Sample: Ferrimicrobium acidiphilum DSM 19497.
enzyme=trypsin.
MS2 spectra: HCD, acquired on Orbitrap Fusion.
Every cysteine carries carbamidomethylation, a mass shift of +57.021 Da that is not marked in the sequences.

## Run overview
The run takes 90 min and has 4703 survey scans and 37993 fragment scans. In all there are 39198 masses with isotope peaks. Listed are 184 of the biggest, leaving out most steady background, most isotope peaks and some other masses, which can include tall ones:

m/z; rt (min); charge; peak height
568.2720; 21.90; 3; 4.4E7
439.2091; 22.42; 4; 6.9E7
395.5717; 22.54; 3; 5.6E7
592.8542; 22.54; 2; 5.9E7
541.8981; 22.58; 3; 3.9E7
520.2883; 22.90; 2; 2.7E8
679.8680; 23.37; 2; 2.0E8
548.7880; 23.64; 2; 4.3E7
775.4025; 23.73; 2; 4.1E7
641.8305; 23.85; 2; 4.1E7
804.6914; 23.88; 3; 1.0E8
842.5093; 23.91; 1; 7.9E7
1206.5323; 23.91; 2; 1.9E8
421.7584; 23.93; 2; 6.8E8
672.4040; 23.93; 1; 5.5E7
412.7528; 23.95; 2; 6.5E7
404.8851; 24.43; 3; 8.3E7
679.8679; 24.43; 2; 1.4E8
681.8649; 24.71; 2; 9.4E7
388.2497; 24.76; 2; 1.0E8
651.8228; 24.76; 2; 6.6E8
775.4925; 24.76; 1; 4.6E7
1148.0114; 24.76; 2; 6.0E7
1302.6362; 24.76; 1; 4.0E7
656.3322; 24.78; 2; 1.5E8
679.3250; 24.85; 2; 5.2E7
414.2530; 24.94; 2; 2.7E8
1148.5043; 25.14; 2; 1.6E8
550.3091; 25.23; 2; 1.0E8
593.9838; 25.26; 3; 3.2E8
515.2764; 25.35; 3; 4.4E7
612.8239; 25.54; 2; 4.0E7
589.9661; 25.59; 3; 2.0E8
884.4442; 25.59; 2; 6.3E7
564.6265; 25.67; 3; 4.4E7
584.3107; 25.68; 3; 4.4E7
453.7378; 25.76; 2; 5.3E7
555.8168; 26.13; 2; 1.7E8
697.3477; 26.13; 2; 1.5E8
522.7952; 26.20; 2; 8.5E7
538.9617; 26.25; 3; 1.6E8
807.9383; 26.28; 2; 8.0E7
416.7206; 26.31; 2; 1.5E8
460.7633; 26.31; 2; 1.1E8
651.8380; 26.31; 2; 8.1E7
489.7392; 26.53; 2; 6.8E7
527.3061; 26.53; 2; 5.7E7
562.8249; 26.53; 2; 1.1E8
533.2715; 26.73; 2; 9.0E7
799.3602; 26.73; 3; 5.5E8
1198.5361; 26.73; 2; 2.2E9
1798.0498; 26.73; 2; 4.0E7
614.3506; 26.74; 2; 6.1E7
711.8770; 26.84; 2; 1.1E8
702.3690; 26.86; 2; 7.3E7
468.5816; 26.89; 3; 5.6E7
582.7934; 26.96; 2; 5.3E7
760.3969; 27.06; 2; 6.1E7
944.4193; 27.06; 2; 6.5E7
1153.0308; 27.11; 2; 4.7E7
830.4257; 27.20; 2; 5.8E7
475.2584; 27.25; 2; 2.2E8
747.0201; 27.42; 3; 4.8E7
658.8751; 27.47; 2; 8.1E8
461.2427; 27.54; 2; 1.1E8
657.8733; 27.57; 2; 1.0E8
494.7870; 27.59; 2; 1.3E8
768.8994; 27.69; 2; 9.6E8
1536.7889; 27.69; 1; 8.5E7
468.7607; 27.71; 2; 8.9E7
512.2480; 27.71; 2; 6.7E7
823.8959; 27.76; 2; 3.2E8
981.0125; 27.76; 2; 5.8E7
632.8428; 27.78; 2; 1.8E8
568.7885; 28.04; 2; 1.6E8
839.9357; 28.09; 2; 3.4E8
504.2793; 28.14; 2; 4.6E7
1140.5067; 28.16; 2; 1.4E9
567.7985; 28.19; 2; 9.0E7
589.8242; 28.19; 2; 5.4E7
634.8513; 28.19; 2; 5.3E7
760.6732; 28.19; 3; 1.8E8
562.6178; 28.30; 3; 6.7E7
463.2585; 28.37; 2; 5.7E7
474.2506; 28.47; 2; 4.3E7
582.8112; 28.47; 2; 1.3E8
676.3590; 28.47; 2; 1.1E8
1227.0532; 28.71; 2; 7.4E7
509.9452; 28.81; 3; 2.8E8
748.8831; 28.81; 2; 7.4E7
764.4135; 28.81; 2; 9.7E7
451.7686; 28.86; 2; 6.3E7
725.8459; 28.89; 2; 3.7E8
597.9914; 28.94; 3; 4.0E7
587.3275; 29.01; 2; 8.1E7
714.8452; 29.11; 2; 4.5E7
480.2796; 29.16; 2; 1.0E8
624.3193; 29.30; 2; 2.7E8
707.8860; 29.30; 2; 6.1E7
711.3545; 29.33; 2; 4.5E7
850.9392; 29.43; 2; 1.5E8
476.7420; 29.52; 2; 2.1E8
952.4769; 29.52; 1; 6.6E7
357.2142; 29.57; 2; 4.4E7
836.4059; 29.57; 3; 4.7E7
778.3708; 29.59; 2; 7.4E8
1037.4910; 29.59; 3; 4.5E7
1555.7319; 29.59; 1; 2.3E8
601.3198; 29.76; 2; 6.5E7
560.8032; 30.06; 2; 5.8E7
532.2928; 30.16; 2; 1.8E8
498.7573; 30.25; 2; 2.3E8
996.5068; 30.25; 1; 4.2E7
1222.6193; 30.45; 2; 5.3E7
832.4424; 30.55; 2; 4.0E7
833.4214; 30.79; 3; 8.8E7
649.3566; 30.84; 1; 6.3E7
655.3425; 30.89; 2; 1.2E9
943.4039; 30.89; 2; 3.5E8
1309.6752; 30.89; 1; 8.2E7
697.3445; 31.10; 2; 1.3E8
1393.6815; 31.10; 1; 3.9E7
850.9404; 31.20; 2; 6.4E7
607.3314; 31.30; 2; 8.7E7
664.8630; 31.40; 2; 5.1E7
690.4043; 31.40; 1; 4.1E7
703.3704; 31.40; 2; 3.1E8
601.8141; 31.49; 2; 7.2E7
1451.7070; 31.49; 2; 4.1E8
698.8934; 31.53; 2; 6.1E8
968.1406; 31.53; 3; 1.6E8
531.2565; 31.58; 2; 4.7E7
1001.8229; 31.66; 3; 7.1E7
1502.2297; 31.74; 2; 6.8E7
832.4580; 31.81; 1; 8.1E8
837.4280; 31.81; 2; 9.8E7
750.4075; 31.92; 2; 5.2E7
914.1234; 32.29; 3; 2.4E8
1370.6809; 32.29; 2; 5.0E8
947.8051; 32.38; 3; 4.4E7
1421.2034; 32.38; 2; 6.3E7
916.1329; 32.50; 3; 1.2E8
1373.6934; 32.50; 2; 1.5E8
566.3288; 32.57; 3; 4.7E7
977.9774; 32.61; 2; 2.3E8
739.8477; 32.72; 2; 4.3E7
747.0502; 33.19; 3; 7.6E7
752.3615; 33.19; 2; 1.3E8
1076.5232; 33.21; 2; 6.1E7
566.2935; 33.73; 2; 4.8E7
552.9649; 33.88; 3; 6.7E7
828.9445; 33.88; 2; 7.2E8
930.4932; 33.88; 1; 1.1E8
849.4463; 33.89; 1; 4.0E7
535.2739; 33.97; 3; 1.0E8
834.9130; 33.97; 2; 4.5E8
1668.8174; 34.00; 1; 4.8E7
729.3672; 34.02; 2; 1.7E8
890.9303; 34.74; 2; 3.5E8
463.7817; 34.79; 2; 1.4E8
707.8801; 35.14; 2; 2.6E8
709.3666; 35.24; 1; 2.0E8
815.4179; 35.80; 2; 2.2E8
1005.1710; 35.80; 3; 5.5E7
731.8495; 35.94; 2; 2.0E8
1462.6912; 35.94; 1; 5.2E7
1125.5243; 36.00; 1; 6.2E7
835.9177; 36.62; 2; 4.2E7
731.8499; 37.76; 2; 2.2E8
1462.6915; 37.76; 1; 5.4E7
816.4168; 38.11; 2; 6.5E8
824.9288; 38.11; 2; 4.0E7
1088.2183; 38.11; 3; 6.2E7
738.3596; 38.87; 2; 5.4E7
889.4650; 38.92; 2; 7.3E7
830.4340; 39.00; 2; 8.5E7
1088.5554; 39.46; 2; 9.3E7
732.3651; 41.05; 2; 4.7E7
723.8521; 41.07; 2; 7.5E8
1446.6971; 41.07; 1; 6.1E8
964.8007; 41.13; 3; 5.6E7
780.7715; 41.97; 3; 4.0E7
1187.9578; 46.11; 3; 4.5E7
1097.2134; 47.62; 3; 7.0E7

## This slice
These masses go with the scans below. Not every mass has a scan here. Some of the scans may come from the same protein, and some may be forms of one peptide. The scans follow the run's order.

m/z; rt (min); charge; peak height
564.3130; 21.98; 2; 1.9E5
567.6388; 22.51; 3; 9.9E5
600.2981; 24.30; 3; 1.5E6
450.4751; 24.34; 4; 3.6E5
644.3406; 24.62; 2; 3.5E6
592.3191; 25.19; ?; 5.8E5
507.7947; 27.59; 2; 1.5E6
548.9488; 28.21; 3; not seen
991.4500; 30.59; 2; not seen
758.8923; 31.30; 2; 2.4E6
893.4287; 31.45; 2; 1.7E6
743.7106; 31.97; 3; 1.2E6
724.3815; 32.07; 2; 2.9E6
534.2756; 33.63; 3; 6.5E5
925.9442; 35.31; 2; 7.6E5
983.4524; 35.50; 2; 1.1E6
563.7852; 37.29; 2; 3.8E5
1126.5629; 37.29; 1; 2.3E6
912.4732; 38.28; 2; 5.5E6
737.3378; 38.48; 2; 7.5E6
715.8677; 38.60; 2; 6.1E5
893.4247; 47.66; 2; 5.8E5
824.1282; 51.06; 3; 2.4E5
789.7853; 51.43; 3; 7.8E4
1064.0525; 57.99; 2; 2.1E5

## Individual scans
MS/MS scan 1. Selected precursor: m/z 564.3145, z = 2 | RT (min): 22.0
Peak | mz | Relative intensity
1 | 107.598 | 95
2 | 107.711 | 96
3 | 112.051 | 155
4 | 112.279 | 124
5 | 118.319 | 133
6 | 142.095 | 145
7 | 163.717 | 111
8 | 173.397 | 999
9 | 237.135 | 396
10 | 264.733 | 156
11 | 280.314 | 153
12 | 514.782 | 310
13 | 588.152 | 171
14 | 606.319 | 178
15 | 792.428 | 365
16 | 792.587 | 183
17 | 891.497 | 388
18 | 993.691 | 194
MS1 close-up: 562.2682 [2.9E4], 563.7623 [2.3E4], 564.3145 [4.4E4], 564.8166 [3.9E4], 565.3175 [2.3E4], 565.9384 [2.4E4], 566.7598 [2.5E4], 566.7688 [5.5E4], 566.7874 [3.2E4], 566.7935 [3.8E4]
Annotation:
y7: 792.43
y8 +V: 891.50
y9(2+) +H: 514.78
b2 +VH: 237.14
Candidates:
- VHVVSPSQFK 90%

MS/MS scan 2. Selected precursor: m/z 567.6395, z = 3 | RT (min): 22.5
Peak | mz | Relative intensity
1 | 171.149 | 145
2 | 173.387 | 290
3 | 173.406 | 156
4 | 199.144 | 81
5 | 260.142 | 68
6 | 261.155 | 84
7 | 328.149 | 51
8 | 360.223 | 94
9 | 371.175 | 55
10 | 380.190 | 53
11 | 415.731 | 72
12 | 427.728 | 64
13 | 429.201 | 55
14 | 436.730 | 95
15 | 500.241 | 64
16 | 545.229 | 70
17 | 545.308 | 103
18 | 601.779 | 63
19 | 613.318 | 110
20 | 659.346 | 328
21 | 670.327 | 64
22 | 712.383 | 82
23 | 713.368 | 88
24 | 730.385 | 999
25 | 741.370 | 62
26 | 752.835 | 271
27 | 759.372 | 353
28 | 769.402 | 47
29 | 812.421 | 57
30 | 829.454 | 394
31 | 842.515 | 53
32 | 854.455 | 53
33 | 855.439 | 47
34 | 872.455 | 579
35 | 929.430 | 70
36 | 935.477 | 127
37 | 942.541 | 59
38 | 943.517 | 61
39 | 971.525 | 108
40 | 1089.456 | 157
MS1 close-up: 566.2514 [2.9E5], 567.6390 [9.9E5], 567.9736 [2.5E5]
Annotation:
y2 +NK: 261.16
y3 +V: 360.22
y5 +NA: 545.31
y6 +N: 659.35
y7 +A: 730.39
y8 +V: 829.45
y9 +L: 942.54
b2 +MK: 260.14
b7: 759.37
b7(2+): 380.19
b8 +L: 872.46
b8(2+): 436.73
b9 +V: 971.53
y7-NH3: 713.37
y8-NH3: 812.42
y14-H2O(2+): 712.38
b6-H2O: 670.33
b7-H2O: 741.37
b8-H2O: 854.46
b8-NH3: 855.44
b8-H2O(2+): 427.73
internal-PET: 328.15
internal-PETT: 429.20
internal-PETTAL: 613.32
Candidates:
- MKPETTALVANNAVNK 99%

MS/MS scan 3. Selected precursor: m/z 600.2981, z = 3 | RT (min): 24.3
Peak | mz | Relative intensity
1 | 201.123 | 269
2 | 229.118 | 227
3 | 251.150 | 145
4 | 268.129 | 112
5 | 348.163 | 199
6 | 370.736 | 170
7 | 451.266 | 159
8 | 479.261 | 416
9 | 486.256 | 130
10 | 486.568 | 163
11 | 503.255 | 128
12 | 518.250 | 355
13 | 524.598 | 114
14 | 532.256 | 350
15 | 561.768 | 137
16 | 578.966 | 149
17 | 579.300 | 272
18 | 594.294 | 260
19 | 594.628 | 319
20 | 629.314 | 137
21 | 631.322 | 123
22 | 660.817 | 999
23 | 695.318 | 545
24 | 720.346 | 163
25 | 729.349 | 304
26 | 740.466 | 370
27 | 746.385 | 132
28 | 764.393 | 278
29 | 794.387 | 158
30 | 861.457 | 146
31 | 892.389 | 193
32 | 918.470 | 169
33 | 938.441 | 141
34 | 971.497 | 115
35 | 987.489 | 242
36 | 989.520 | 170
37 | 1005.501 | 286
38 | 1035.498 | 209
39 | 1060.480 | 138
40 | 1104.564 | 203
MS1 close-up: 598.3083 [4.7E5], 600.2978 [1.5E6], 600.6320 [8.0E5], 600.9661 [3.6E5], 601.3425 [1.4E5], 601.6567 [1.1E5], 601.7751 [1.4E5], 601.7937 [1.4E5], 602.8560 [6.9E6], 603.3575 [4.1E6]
Annotation:
y4: 532.26
y5 +Y: 695.32
y5(2+): 348.16
y6 +V: 794.39
y8 +GS: 938.44
y9 +P: 1035.50
y9(2+): 518.25
y10(2+) +S: 561.77
y12(2+) +PT: 660.82
y13(2+) +H: 729.35
y13(3+): 486.57
b2 +DI: 229.12
b4 +LH: 479.26
b7 +PTS: 764.39
b9 +PG: 918.47
b10 +S: 1005.50
b10(2+): 503.26
b11 +V: 1104.56
y5-CH4SO: 631.32
y9-CH4SO: 971.50
y13-H2O(2+): 720.35
b7-H2O: 746.39
b10-H2O: 987.49
a2: 201.12
a4: 451.27
precursor-CH4SO(3+): 578.97
precursor-H2O(3+): 594.29
precursor-NH3(3+): 594.63
internal-LH: 251.15
precursor-CH4SO(3+)+i: 579.30
Candidates:
- DILHPTSPGSVYHM[Oxidation]TK 99%

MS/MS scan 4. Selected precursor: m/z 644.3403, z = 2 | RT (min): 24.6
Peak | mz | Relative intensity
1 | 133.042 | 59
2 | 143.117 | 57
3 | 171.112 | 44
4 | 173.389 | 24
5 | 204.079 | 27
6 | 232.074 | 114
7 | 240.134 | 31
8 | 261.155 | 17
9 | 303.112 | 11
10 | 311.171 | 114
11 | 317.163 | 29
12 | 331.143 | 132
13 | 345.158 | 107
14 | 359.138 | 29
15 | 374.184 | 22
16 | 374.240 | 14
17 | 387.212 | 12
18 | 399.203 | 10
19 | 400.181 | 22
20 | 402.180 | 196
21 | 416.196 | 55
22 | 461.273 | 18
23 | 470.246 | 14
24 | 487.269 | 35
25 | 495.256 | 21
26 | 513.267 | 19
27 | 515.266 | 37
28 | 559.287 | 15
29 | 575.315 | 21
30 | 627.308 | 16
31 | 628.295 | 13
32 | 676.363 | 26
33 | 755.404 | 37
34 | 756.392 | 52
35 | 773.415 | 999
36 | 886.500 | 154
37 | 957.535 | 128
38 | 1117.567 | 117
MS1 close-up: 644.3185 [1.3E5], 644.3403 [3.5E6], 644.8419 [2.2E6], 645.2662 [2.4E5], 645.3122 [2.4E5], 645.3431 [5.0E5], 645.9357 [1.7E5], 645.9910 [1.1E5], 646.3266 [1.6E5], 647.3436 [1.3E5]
Annotation:
y2 +NK: 261.16
y3 +L: 374.24
y4 +S: 461.27
y5 +N: 575.32
y6 +T: 676.36
y7 +P: 773.42
y7(2+): 387.21
y8 +I: 886.50
y9 +A: 957.54
y10 +C: 1117.57
y10(2+): 559.29
b2 +AV: 171.11
b3 +C: 331.14
b4 +A: 402.18
b5 +I: 515.27
y7-H2O: 755.40
y7-NH3: 756.39
a2: 143.12
a4: 374.18
a5: 487.27
internal-CA-CO: 204.08
internal-CA: 232.07
internal-CAI: 345.16
internal-PTNS: 400.18
internal-PTNSL: 513.27
internal-PTNSLN: 627.31
Imm-C(cam): 133.04
Candidates:
- AVCAIPTNSLNK 99%

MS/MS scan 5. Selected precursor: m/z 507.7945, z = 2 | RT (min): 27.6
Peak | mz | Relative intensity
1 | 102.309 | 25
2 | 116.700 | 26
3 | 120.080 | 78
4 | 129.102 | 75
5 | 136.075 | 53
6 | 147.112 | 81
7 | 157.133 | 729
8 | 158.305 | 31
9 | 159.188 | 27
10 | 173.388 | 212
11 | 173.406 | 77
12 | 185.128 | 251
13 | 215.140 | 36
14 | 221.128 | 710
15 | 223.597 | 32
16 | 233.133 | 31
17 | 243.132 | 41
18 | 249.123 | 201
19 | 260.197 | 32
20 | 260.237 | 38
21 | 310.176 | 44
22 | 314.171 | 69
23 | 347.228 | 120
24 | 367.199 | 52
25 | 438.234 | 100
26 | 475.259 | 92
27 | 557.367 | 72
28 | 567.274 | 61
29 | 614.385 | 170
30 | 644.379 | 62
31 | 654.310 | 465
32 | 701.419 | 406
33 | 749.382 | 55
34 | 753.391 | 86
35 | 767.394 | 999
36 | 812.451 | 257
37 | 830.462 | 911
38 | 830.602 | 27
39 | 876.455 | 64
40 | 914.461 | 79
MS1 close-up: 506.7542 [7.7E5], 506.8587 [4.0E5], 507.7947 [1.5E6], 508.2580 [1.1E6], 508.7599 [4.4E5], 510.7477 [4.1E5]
Annotation:
y1 +K: 147.11
y2 +L: 260.20
y3 +S: 347.23
y5 +PL: 557.37
y6 +G: 614.39
y7 +S: 701.42
y8 +E: 830.46
b2 +AI: 185.13
b3 +E: 314.17
y1-H2O: 129.10
y8-H2O: 812.45
a2: 157.13
internal-IE-CO: 215.14
internal-IE: 243.13
Candidates:
- AIESGPLSLK 99%

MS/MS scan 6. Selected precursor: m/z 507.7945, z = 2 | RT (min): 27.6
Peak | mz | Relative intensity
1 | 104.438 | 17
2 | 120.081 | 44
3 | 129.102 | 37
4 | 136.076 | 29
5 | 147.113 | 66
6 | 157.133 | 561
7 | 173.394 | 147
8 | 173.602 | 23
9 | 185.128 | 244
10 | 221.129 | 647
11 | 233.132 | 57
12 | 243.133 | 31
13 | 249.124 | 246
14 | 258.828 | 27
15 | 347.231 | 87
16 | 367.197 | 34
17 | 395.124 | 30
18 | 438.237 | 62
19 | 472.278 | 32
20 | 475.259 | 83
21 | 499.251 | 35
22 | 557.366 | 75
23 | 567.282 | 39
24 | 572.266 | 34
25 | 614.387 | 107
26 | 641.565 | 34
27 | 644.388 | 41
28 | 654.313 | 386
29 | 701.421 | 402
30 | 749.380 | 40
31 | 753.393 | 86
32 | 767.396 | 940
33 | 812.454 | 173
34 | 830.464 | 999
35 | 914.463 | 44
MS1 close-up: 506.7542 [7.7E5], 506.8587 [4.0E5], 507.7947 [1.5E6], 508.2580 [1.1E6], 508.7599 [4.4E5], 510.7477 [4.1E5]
The same precursor as scan 5 and at about the same time. Shared peaks include that scan's b2, y1, y3, y5, y6, y7 and y8.
Annotation:
y1 +K: 147.11
y3 +SL: 347.23
y5 +PL: 557.37
y6 +G: 614.39
y7 +S: 701.42
y8 +E: 830.46
y9(2+) +I: 472.28
b2 +AI: 185.13
y1-H2O: 129.10
y8-H2O: 812.45
a2: 157.13
internal-IE: 243.13
Candidates:
- AIESGPLSLK 99%

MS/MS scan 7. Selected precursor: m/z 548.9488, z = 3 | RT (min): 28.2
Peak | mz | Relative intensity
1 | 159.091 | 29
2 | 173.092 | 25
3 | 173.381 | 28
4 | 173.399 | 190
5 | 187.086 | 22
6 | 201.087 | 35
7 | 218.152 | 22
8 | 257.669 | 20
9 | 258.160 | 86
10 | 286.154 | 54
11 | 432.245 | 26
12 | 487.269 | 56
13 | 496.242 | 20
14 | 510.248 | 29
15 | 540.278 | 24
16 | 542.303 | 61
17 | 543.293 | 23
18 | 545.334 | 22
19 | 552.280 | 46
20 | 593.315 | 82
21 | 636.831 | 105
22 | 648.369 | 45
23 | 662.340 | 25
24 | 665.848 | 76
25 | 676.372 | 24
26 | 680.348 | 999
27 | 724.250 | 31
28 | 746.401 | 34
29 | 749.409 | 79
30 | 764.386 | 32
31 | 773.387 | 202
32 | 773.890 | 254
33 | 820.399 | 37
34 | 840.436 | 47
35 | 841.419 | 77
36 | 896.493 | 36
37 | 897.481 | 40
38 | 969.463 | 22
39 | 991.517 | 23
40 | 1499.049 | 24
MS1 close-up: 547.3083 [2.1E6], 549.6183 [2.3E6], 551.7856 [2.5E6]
Annotation:
y10(2+): 593.32
y11(2+) +S: 636.83
y12(2+) +S: 680.35
y13(2+) +W: 773.39
b2 +VW: 286.15
y13-H2O(2+): 764.39
a2: 258.16
Imm-W: 159.09
y13(2+)+i: 773.89
Candidates:
- VWSSPDLDREVVSR 90%

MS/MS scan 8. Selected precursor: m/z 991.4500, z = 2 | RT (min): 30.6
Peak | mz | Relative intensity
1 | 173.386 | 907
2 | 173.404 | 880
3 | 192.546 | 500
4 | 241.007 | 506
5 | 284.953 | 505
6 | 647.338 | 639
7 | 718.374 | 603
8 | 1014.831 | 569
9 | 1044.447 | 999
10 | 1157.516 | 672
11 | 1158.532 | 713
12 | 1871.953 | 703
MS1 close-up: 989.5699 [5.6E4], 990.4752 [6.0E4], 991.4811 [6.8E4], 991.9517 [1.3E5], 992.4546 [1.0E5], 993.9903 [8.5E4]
Annotation:
y9: 1044.45
y10 +I: 1157.52
Candidates:
- EQDNPQLIFESM[Oxidation]NSTGR 60%
- something unlisted 40%

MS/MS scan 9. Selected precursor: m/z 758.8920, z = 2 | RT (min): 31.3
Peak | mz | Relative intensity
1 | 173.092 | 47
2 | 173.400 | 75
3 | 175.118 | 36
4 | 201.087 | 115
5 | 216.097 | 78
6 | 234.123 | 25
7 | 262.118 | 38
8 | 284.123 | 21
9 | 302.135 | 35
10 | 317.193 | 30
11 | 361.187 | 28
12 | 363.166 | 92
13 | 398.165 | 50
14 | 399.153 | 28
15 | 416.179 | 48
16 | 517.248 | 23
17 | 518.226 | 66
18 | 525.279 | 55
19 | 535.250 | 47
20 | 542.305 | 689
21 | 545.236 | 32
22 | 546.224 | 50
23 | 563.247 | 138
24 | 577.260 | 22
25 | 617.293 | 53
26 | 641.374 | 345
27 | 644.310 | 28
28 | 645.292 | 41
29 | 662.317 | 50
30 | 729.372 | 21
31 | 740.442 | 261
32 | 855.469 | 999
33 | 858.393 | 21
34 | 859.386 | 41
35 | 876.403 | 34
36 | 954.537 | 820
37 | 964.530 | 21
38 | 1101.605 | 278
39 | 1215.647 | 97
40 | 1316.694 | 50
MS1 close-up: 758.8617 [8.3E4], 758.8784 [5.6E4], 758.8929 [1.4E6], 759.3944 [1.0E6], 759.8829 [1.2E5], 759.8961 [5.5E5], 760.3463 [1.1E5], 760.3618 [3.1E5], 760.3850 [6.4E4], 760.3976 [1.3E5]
Annotation:
y1 +R: 175.12
y3 +AA: 317.19
y5 +PQ: 542.31
y6 +V: 641.37
y7 +V: 740.44
y8 +D: 855.47
y9 +V: 954.54
y10 +F: 1101.61
y11 +N: 1215.65
y12 +T: 1316.69
b2 +AE: 201.09
b3 +T: 302.14
b4 +N: 416.18
b5 +F: 563.25
b6 +V: 662.32
b8 +DV: 876.40
y5-NH3: 525.28
b3-H2O: 284.12
b4-H2O: 398.17
b4-NH3: 399.15
b5-H2O: 545.24
b5-NH3: 546.22
b6-H2O: 644.31
b6-NH3: 645.29
b8-H2O: 858.39
b8-NH3: 859.39
a2: 173.09
a5: 535.25
internal-TN: 216.10
internal-NF-CO: 234.12
internal-NF: 262.12
internal-NFV: 361.19
internal-TNF: 363.17
Candidates:
- AETNFVDVVPQAAR 99%

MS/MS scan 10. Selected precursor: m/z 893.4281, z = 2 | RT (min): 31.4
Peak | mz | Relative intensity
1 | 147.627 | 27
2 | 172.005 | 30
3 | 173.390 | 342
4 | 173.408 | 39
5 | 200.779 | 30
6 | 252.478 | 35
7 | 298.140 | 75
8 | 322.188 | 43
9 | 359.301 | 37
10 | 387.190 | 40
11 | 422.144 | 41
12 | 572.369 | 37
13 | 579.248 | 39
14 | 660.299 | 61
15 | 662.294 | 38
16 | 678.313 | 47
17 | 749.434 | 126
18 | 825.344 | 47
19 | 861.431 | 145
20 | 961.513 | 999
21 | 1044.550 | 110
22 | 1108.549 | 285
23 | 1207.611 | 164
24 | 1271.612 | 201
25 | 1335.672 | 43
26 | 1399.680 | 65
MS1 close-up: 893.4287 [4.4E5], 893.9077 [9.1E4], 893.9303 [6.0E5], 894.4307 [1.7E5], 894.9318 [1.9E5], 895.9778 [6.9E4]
Annotation:
y2 +FR: 322.19
y7: 749.43
y9 +PD: 961.51
y10 +M[Oxidation]: 1108.55
y11 +Y: 1271.61
y12 +Q: 1399.68
b4: 387.19
b6 +QY: 678.31
b7 +M[Oxidation]: 825.34
y10-CH4SO: 1044.55
y11-CH4SO: 1207.61
y12-CH4SO: 1335.67
b3-H2O: 298.14
b6-H2O: 660.30
precursor-CH4SO(2+): 861.43
Candidates:
- VSEAQYM[Oxidation]PDGSAIVFR 90%

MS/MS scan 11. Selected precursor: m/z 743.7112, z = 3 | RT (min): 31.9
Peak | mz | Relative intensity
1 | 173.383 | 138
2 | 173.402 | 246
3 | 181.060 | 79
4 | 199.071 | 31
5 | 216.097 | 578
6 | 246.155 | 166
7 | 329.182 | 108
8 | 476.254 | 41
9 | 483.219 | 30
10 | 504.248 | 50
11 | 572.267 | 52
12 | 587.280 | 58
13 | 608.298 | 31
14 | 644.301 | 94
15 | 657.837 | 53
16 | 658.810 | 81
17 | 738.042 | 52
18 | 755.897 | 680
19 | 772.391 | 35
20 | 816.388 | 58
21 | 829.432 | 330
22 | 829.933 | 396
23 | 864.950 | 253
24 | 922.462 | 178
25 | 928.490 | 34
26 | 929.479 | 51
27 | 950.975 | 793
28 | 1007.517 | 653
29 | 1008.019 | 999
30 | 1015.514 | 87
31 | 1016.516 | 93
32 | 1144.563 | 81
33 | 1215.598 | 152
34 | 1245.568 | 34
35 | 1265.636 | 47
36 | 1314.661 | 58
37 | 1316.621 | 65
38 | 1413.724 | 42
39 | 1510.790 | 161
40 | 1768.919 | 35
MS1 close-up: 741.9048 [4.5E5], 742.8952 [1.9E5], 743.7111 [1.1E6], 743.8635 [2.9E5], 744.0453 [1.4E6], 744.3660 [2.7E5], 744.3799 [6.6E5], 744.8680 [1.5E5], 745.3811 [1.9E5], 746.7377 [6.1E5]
Annotation:
y2 +AR: 246.16
y5 +PED: 587.28
y6 +G: 644.30
y7 +K: 772.39
y9 +GV: 928.49
y10 +S: 1015.51
y11 +E: 1144.56
y12 +A: 1215.60
y12(2+): 608.30
y13 +V: 1314.66
y13(2+): 657.84
y14 +V: 1413.72
y15 +P: 1510.79
y15(2+): 755.90
y16(2+) +F: 829.43
y17(2+) +A: 864.95
y18(2+) +D: 922.46
y19(2+) +G: 950.98
y20(2+) +L: 1007.52
b2 +SQ: 216.10
b3 +L: 329.18
b6 +GDA: 572.27
b8 +FP: 816.39
b2-NH3: 199.07
b5-H2O: 483.22
precursor-NH3(3+): 738.04
y16(2+)+i: 829.93
y20(2+)+i: 1008.02
y10+i: 1016.52
Candidates:
- SQLGDAFPVVAESGVKGPEDAR 99%

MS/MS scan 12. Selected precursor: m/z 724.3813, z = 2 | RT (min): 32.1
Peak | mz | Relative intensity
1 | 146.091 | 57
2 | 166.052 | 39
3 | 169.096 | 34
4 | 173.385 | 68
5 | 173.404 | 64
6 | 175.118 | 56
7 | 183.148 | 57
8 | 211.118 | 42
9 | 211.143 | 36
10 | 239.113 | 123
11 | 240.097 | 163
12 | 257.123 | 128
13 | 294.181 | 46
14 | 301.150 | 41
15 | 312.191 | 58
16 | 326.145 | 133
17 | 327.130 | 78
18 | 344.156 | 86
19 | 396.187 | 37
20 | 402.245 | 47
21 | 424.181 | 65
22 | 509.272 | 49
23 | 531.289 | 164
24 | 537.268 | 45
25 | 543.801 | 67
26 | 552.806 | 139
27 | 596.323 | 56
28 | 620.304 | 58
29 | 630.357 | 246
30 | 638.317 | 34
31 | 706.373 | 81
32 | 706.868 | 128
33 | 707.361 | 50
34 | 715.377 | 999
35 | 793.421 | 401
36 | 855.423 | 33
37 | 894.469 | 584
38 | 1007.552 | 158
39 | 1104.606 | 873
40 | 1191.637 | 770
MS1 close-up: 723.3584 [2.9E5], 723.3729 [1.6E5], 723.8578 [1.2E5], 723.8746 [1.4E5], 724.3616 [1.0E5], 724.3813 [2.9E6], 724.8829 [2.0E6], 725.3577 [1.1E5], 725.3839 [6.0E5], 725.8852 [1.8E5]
Annotation:
y1 +R: 175.12
y3 +QV: 402.25
y4 +E: 531.29
y5 +V: 630.36
y6 +Y: 793.42
y7 +T: 894.47
y8 +L: 1007.55
y9 +P: 1104.61
y9(2+): 552.81
y10 +S: 1191.64
y10(2+): 596.32
b2 +QQ: 257.12
b3 +S: 344.16
y9-H2O(2+): 543.80
b2-H2O: 239.11
b2-NH3: 240.10
b3-H2O: 326.15
b3-NH3: 327.13
b4-NH3: 424.18
b5-NH3: 537.27
b6-NH3: 638.32
precursor-H2O(2+): 715.38
internal-PL-CO: 183.15
internal-PL: 211.14
internal-PLT-H2O: 294.18
internal-PLT: 312.19
Candidates:
- QQSPLTYVEQVR 99%

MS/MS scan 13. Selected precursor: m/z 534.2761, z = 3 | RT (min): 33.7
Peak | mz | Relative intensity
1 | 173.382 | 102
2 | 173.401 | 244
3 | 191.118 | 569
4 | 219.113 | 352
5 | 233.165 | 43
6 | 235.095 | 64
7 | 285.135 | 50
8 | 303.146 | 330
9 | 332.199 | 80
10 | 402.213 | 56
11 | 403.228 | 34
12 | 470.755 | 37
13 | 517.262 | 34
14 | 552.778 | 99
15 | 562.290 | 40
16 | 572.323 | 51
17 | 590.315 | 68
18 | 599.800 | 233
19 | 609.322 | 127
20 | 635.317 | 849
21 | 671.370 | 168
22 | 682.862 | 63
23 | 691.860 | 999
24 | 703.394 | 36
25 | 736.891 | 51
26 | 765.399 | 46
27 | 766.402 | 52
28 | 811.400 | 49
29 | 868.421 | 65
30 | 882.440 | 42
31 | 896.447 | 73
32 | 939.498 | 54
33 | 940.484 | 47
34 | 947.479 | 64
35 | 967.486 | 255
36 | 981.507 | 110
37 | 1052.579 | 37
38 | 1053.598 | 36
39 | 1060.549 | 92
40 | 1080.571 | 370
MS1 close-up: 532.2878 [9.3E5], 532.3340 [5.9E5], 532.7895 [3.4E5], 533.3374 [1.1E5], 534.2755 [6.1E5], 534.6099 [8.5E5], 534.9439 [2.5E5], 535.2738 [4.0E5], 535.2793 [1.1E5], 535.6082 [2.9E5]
Annotation:
y2 +HF: 303.15
y3 +V: 402.21
y5 +AV: 572.32
y8(2+) +RPD: 470.76
y10(2+) +EE: 599.80
y11(2+) +A: 635.32
y12(2+) +L: 691.86
y13(2+) +F: 765.40
b2 +AF: 219.11
b3 +L: 332.20
y2-H2O: 285.14
y12-H2O(2+): 682.86
a2: 191.12
Candidates:
- AFLAEERPDAVVHF 99%

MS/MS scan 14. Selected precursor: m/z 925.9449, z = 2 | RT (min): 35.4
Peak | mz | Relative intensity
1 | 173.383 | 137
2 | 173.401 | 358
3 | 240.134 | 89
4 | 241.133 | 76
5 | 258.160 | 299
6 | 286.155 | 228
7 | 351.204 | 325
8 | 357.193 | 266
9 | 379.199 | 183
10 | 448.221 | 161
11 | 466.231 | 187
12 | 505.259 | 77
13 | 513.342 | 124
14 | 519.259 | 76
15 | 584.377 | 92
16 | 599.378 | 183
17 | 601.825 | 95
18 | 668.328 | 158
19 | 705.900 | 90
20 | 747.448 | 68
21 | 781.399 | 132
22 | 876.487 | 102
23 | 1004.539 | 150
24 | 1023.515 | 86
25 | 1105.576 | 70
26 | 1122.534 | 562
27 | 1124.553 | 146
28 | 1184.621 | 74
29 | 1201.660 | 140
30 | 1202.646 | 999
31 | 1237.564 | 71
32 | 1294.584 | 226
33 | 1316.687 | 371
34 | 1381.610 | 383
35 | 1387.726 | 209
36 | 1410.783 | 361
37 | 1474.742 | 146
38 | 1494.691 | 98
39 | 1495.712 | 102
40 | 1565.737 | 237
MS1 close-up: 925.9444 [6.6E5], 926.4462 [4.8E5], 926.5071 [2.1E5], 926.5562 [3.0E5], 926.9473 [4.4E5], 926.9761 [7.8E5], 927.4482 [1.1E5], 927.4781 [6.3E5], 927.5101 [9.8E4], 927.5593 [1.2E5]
Annotation:
y5: 505.26
y6 +Y: 668.33
y10: 1122.53
y11 +D: 1237.56
y12 +G: 1294.58
y13 +S: 1381.61
y14 +L: 1494.69
y15 +A: 1565.74
b2 +WV: 286.16
b3 +A: 357.19
a2: 258.16
Candidates:
- WVALSGDPEDIYATDAK 99%

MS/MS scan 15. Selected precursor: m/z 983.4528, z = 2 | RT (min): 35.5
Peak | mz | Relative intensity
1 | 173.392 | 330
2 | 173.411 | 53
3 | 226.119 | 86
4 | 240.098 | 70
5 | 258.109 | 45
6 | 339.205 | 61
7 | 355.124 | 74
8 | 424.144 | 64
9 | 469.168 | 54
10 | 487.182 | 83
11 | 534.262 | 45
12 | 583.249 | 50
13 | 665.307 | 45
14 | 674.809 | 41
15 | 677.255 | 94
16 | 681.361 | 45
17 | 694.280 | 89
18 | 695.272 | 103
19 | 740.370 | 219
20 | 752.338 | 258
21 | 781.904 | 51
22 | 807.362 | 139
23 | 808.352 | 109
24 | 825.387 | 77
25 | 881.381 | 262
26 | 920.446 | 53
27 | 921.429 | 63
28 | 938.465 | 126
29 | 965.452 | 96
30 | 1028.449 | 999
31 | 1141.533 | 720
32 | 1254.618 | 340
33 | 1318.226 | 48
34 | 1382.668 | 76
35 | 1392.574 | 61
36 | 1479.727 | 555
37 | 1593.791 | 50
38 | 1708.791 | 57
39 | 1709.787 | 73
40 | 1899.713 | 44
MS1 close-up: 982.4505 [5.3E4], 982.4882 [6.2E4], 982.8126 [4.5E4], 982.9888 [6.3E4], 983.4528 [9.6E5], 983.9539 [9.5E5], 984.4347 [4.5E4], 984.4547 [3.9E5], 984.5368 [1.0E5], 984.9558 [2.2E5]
Annotation:
y5: 534.26
y6 +M: 665.31
y7 +S: 752.34
y8 +E: 881.38
y9 +F: 1028.45
y10 +I: 1141.53
y11 +L: 1254.62
y12 +Q: 1382.67
y13 +P: 1479.73
y13(2+): 740.37
y14 +N: 1593.79
y15 +D: 1708.79
b2 +EQ: 258.11
b4 +DN: 487.18
b7 +PQL: 825.39
b8 +I: 938.47
b2-H2O: 240.10
b3-H2O: 355.12
b4-H2O: 469.17
b6-H2O: 694.28
b6-NH3: 695.27
b7-H2O: 807.36
b7-NH3: 808.35
b8-H2O: 920.45
b8-NH3: 921.43
internal-PQ: 226.12
internal-PQL: 339.21
y15+i: 1709.79
Candidates:
- EQDNPQLIFESMNSTGR 99%

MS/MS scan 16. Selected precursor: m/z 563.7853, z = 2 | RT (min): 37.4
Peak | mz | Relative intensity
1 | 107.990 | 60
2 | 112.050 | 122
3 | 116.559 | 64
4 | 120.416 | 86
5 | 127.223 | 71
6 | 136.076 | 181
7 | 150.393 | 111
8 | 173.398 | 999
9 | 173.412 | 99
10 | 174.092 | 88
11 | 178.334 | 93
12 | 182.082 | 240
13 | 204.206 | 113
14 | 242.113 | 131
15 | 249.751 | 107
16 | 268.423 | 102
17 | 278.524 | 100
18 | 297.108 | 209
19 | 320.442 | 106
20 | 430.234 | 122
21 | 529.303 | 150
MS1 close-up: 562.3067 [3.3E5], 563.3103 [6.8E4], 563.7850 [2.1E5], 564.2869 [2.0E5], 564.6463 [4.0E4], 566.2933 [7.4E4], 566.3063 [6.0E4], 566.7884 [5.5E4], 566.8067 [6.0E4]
Annotation:
y1 +Y: 182.08
y2 +D: 297.11
b5: 430.23
b6 +V: 529.30
b3-H2O: 242.11
Imm-Y: 136.08
Candidates:
- STALGVLSTDY 90%

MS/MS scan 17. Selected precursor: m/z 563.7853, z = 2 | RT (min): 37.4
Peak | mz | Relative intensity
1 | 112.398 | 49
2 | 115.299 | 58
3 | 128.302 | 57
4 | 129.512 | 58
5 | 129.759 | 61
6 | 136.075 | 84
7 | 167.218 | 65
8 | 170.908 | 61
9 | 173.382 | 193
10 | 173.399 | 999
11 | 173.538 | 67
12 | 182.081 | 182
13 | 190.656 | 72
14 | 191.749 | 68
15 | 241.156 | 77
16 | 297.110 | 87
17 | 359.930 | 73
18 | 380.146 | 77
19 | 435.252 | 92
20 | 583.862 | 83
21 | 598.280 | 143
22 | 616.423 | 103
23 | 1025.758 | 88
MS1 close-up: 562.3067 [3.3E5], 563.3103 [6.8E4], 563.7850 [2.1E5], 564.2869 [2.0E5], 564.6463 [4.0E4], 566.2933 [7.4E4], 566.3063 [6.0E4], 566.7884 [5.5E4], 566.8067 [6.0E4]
Annotation:
y1 +Y: 182.08
y2 +D: 297.11
y5 +LST: 598.28
y3-H2O: 380.15
Imm-Y: 136.08
Candidates:
- STALGVLSTDY 80%
- something unlisted 20%

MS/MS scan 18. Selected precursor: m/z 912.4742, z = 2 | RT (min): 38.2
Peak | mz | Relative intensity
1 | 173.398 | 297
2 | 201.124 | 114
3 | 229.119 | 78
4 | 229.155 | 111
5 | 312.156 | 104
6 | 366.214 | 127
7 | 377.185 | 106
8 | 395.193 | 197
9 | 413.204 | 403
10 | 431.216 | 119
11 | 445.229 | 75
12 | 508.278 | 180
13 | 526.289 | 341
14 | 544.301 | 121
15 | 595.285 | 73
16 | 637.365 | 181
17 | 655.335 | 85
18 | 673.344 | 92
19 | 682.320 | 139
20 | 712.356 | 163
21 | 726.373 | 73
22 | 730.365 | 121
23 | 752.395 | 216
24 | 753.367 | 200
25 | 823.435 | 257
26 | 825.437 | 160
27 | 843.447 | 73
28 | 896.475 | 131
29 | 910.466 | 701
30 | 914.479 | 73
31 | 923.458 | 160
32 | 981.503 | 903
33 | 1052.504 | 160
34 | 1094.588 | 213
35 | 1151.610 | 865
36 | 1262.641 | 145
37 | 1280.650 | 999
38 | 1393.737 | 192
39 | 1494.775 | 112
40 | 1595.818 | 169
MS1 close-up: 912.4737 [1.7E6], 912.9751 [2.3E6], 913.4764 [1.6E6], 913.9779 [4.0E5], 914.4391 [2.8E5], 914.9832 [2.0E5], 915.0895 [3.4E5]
Annotation: -
Candidates: none found

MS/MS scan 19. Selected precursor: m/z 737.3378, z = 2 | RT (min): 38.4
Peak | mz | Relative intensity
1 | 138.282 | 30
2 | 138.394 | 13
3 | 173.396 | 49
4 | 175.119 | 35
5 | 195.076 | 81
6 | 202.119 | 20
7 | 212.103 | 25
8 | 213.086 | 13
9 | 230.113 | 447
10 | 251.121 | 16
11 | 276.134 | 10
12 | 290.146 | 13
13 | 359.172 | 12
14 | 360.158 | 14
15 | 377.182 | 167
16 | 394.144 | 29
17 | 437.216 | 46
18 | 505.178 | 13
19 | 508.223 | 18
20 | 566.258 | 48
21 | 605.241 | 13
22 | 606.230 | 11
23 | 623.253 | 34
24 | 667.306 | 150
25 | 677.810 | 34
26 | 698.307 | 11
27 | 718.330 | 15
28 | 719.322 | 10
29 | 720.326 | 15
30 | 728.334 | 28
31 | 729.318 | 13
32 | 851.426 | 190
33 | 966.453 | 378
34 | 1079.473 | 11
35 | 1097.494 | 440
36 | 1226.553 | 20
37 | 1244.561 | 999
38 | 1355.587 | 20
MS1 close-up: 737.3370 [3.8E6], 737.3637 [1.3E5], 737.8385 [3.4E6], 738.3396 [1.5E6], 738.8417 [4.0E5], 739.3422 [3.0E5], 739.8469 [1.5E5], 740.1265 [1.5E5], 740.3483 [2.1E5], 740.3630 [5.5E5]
Annotation:
y1 +R: 175.12
y2 +D: 290.15
y3 +F: 437.22
y4 +E: 566.26
y5 +T: 667.31
y7 +LA: 851.43
y8 +D: 966.45
y9 +M: 1097.49
y10 +F: 1244.56
b2 +TQ: 230.11
b3 +F: 377.18
b4 +M: 508.22
b5 +D: 623.25
y6-H2O: 720.33
y10-H2O: 1226.55
y11-NH3: 1355.59
y11-H2O(2+): 677.81
b2-H2O: 212.10
b2-NH3: 213.09
b3-H2O: 359.17
b3-NH3: 360.16
b5-H2O: 605.24
b6-H2O: 718.33
a2: 202.12
precursor-H2O(2+): 728.33
internal-QF: 276.13
internal-FMD: 394.14
Candidates:
- TQFMDLATEFDR 99%

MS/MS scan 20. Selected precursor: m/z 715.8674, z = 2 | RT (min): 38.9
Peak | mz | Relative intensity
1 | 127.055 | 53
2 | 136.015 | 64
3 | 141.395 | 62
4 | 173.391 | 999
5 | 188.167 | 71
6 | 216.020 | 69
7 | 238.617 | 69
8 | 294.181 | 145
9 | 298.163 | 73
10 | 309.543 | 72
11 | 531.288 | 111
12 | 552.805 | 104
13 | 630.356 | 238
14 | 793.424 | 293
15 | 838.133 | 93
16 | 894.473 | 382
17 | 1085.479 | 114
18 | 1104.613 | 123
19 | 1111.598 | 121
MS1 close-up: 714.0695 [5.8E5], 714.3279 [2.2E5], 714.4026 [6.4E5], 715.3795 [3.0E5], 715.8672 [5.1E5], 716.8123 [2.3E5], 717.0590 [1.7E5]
Against scan 12, this peptide measures about 17.03 Da lighter. The peaks in common include that scan's y4, y5, y6, y7, y9 and y9(2+).
Annotation:
y4: 531.29
y5 +V: 630.36
y6 +Y: 793.42
y7 +T: 894.47
y9 +PL: 1104.61
y9(2+): 552.81
Candidates:
- [Gln->pyro-Glu]-QQSPLTYVEQVR 90%

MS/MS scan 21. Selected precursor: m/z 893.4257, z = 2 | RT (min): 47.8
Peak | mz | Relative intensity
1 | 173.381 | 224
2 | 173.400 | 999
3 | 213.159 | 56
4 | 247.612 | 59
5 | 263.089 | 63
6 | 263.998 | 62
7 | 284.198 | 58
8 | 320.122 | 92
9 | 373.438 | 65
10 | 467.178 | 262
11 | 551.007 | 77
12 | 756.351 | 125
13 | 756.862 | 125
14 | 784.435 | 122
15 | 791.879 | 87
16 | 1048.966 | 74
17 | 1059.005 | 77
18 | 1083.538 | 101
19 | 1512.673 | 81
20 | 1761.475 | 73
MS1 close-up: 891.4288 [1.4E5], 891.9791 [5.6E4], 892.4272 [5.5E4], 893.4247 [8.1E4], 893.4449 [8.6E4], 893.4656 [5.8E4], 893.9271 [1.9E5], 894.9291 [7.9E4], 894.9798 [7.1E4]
Annotation:
y2 +DE: 263.09
y4 +FG: 467.18
b2 +VI: 213.16
b3 +A: 284.20
Candidates:
- VIAVEESYLESVFGDE 90%

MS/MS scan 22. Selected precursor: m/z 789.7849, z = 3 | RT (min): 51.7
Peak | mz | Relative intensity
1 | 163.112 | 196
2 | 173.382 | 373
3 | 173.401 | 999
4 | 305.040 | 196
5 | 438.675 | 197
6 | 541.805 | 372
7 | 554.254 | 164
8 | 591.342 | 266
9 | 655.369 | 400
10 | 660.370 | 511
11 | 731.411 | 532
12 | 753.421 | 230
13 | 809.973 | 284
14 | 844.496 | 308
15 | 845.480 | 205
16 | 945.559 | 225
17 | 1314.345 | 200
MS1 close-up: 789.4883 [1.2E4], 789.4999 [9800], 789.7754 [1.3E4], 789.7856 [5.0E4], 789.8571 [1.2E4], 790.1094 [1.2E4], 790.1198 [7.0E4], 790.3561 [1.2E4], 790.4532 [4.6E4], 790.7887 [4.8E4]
Annotation:
y6: 660.37
y7 +A: 731.41
y8 +L: 844.50
b10(2+): 541.81
b11(2+) +V: 591.34
b13(2+) +AG: 655.37
b15-H2O(2+): 753.42
b16-H2O(2+): 809.97
b17-H2O(2+): 845.48
Candidates:
- EAQHVPPPLIVAGLTLAGLVTDR 90%

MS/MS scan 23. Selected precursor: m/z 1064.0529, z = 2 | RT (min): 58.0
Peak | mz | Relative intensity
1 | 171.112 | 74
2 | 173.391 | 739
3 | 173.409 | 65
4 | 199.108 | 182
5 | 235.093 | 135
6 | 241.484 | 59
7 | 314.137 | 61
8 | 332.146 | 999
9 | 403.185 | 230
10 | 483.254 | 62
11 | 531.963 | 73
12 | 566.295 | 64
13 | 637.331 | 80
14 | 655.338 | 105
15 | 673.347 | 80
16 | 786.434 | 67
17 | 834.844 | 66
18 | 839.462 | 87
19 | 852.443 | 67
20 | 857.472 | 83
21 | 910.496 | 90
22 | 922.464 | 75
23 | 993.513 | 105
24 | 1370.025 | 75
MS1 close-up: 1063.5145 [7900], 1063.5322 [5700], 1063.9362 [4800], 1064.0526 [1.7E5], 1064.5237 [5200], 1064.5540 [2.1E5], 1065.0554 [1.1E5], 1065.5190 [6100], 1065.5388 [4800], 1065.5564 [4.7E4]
Annotation: -
Candidates: unassigned

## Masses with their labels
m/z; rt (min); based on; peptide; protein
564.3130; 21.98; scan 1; VHVVSPSQFK; ctaC1
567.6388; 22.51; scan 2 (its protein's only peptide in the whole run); MKPETTALVANNAVNK; moaC (rests on one peptide)
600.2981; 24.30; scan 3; DILHPTSPGSVYHM[Oxidation]TK; NAD dependent epimerase/dehydratase family protein (A0A0D8FYD1)
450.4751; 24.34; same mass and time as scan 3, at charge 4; DILHPTSPGSVYHM[Oxidation]TK; NAD dependent epimerase/dehydratase family protein (A0A0D8FYD1)
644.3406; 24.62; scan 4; AVCAIPTNSLNK; DUF262 domain-containing protein (A0A0D8FQI6)
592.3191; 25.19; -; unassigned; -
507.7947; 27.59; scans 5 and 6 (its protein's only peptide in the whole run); AIESGPLSLK; D-arabitol-phosphate dehydrogenase (A0A0D8FX06) (rests on one peptide)
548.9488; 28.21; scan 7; VWSSPDLDREVVSR; DUF262 domain-containing protein (A0A0D8FQI6)
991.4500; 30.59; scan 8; EQDNPQLIFESM[Oxidation]NSTGR (uncertain); DUF262 domain-containing protein (A0A0D8FQI6), if the peptide is right
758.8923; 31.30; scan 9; AETNFVDVVPQAAR; DUF262 domain-containing protein (A0A0D8FQI6)
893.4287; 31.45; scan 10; VSEAQYM[Oxidation]PDGSAIVFR; ptpA3
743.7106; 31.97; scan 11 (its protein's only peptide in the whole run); SQLGDAFPVVAESGVKGPEDAR; trpC (rests on one peptide)
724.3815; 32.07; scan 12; QQSPLTYVEQVR; ptpA3
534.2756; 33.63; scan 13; AFLAEERPDAVVHF; NAD dependent epimerase/dehydratase family protein (A0A0D8FYD1)
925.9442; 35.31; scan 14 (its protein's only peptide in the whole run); WVALSGDPEDIYATDAK; hutU (rests on one peptide)
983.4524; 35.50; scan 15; EQDNPQLIFESMNSTGR; DUF262 domain-containing protein (A0A0D8FQI6)
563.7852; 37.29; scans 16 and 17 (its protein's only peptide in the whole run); STALGVLSTDY; gsiD (rests on one peptide)
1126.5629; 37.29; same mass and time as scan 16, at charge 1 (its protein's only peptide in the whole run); STALGVLSTDY; gsiD (rests on one peptide)
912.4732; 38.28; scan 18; unassigned; -
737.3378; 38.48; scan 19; TQFMDLATEFDR; NAD dependent epimerase/dehydratase family protein (A0A0D8FYD1)
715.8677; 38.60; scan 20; [Gln->pyro-Glu]-QQSPLTYVEQVR; ptpA3
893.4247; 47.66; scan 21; VIAVEESYLESVFGDE; Isoprenylcysteine carboxyl methyltransferase (ICMT) family protein (A0A0D8FU98)
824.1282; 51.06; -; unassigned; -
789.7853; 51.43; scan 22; EAQHVPPPLIVAGLTLAGLVTDR; Isoprenylcysteine carboxyl methyltransferase (ICMT) family protein (A0A0D8FU98)
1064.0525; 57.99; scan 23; unassigned; -

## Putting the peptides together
- Scans 3, 13 and 19: 3 peptides of NAD dependent epimerase/dehydratase family protein (FEAC_10160, A0A0D8FYD1). These scans cover residues 43-54, 57-70 and 151-166 of its 365 residues.
- Scans 4, 7, 9 and 15: 4 peptides of DUF262 domain-containing protein (FEAC_28740, A0A0D8FQI6). These scans cover residues 193-209, 371-382, 553-566 and 623-636 of its 709 residues. Scan 8 may belong here too.
- Scans 10, 12 and 20: 2 peptides of Prolyl tripeptidyl peptidase (ptpA3, A0A0D8FQ80). These scans cover residues 193-208 and 574-585 of its 660 residues.
- Scans 21 and 22: 2 peptides of Isoprenylcysteine carboxyl methyltransferase (ICMT) family protein (FEAC_13470, A0A0D8FU98). These scans cover residues 13-35 and 133-148 of its 165 residues.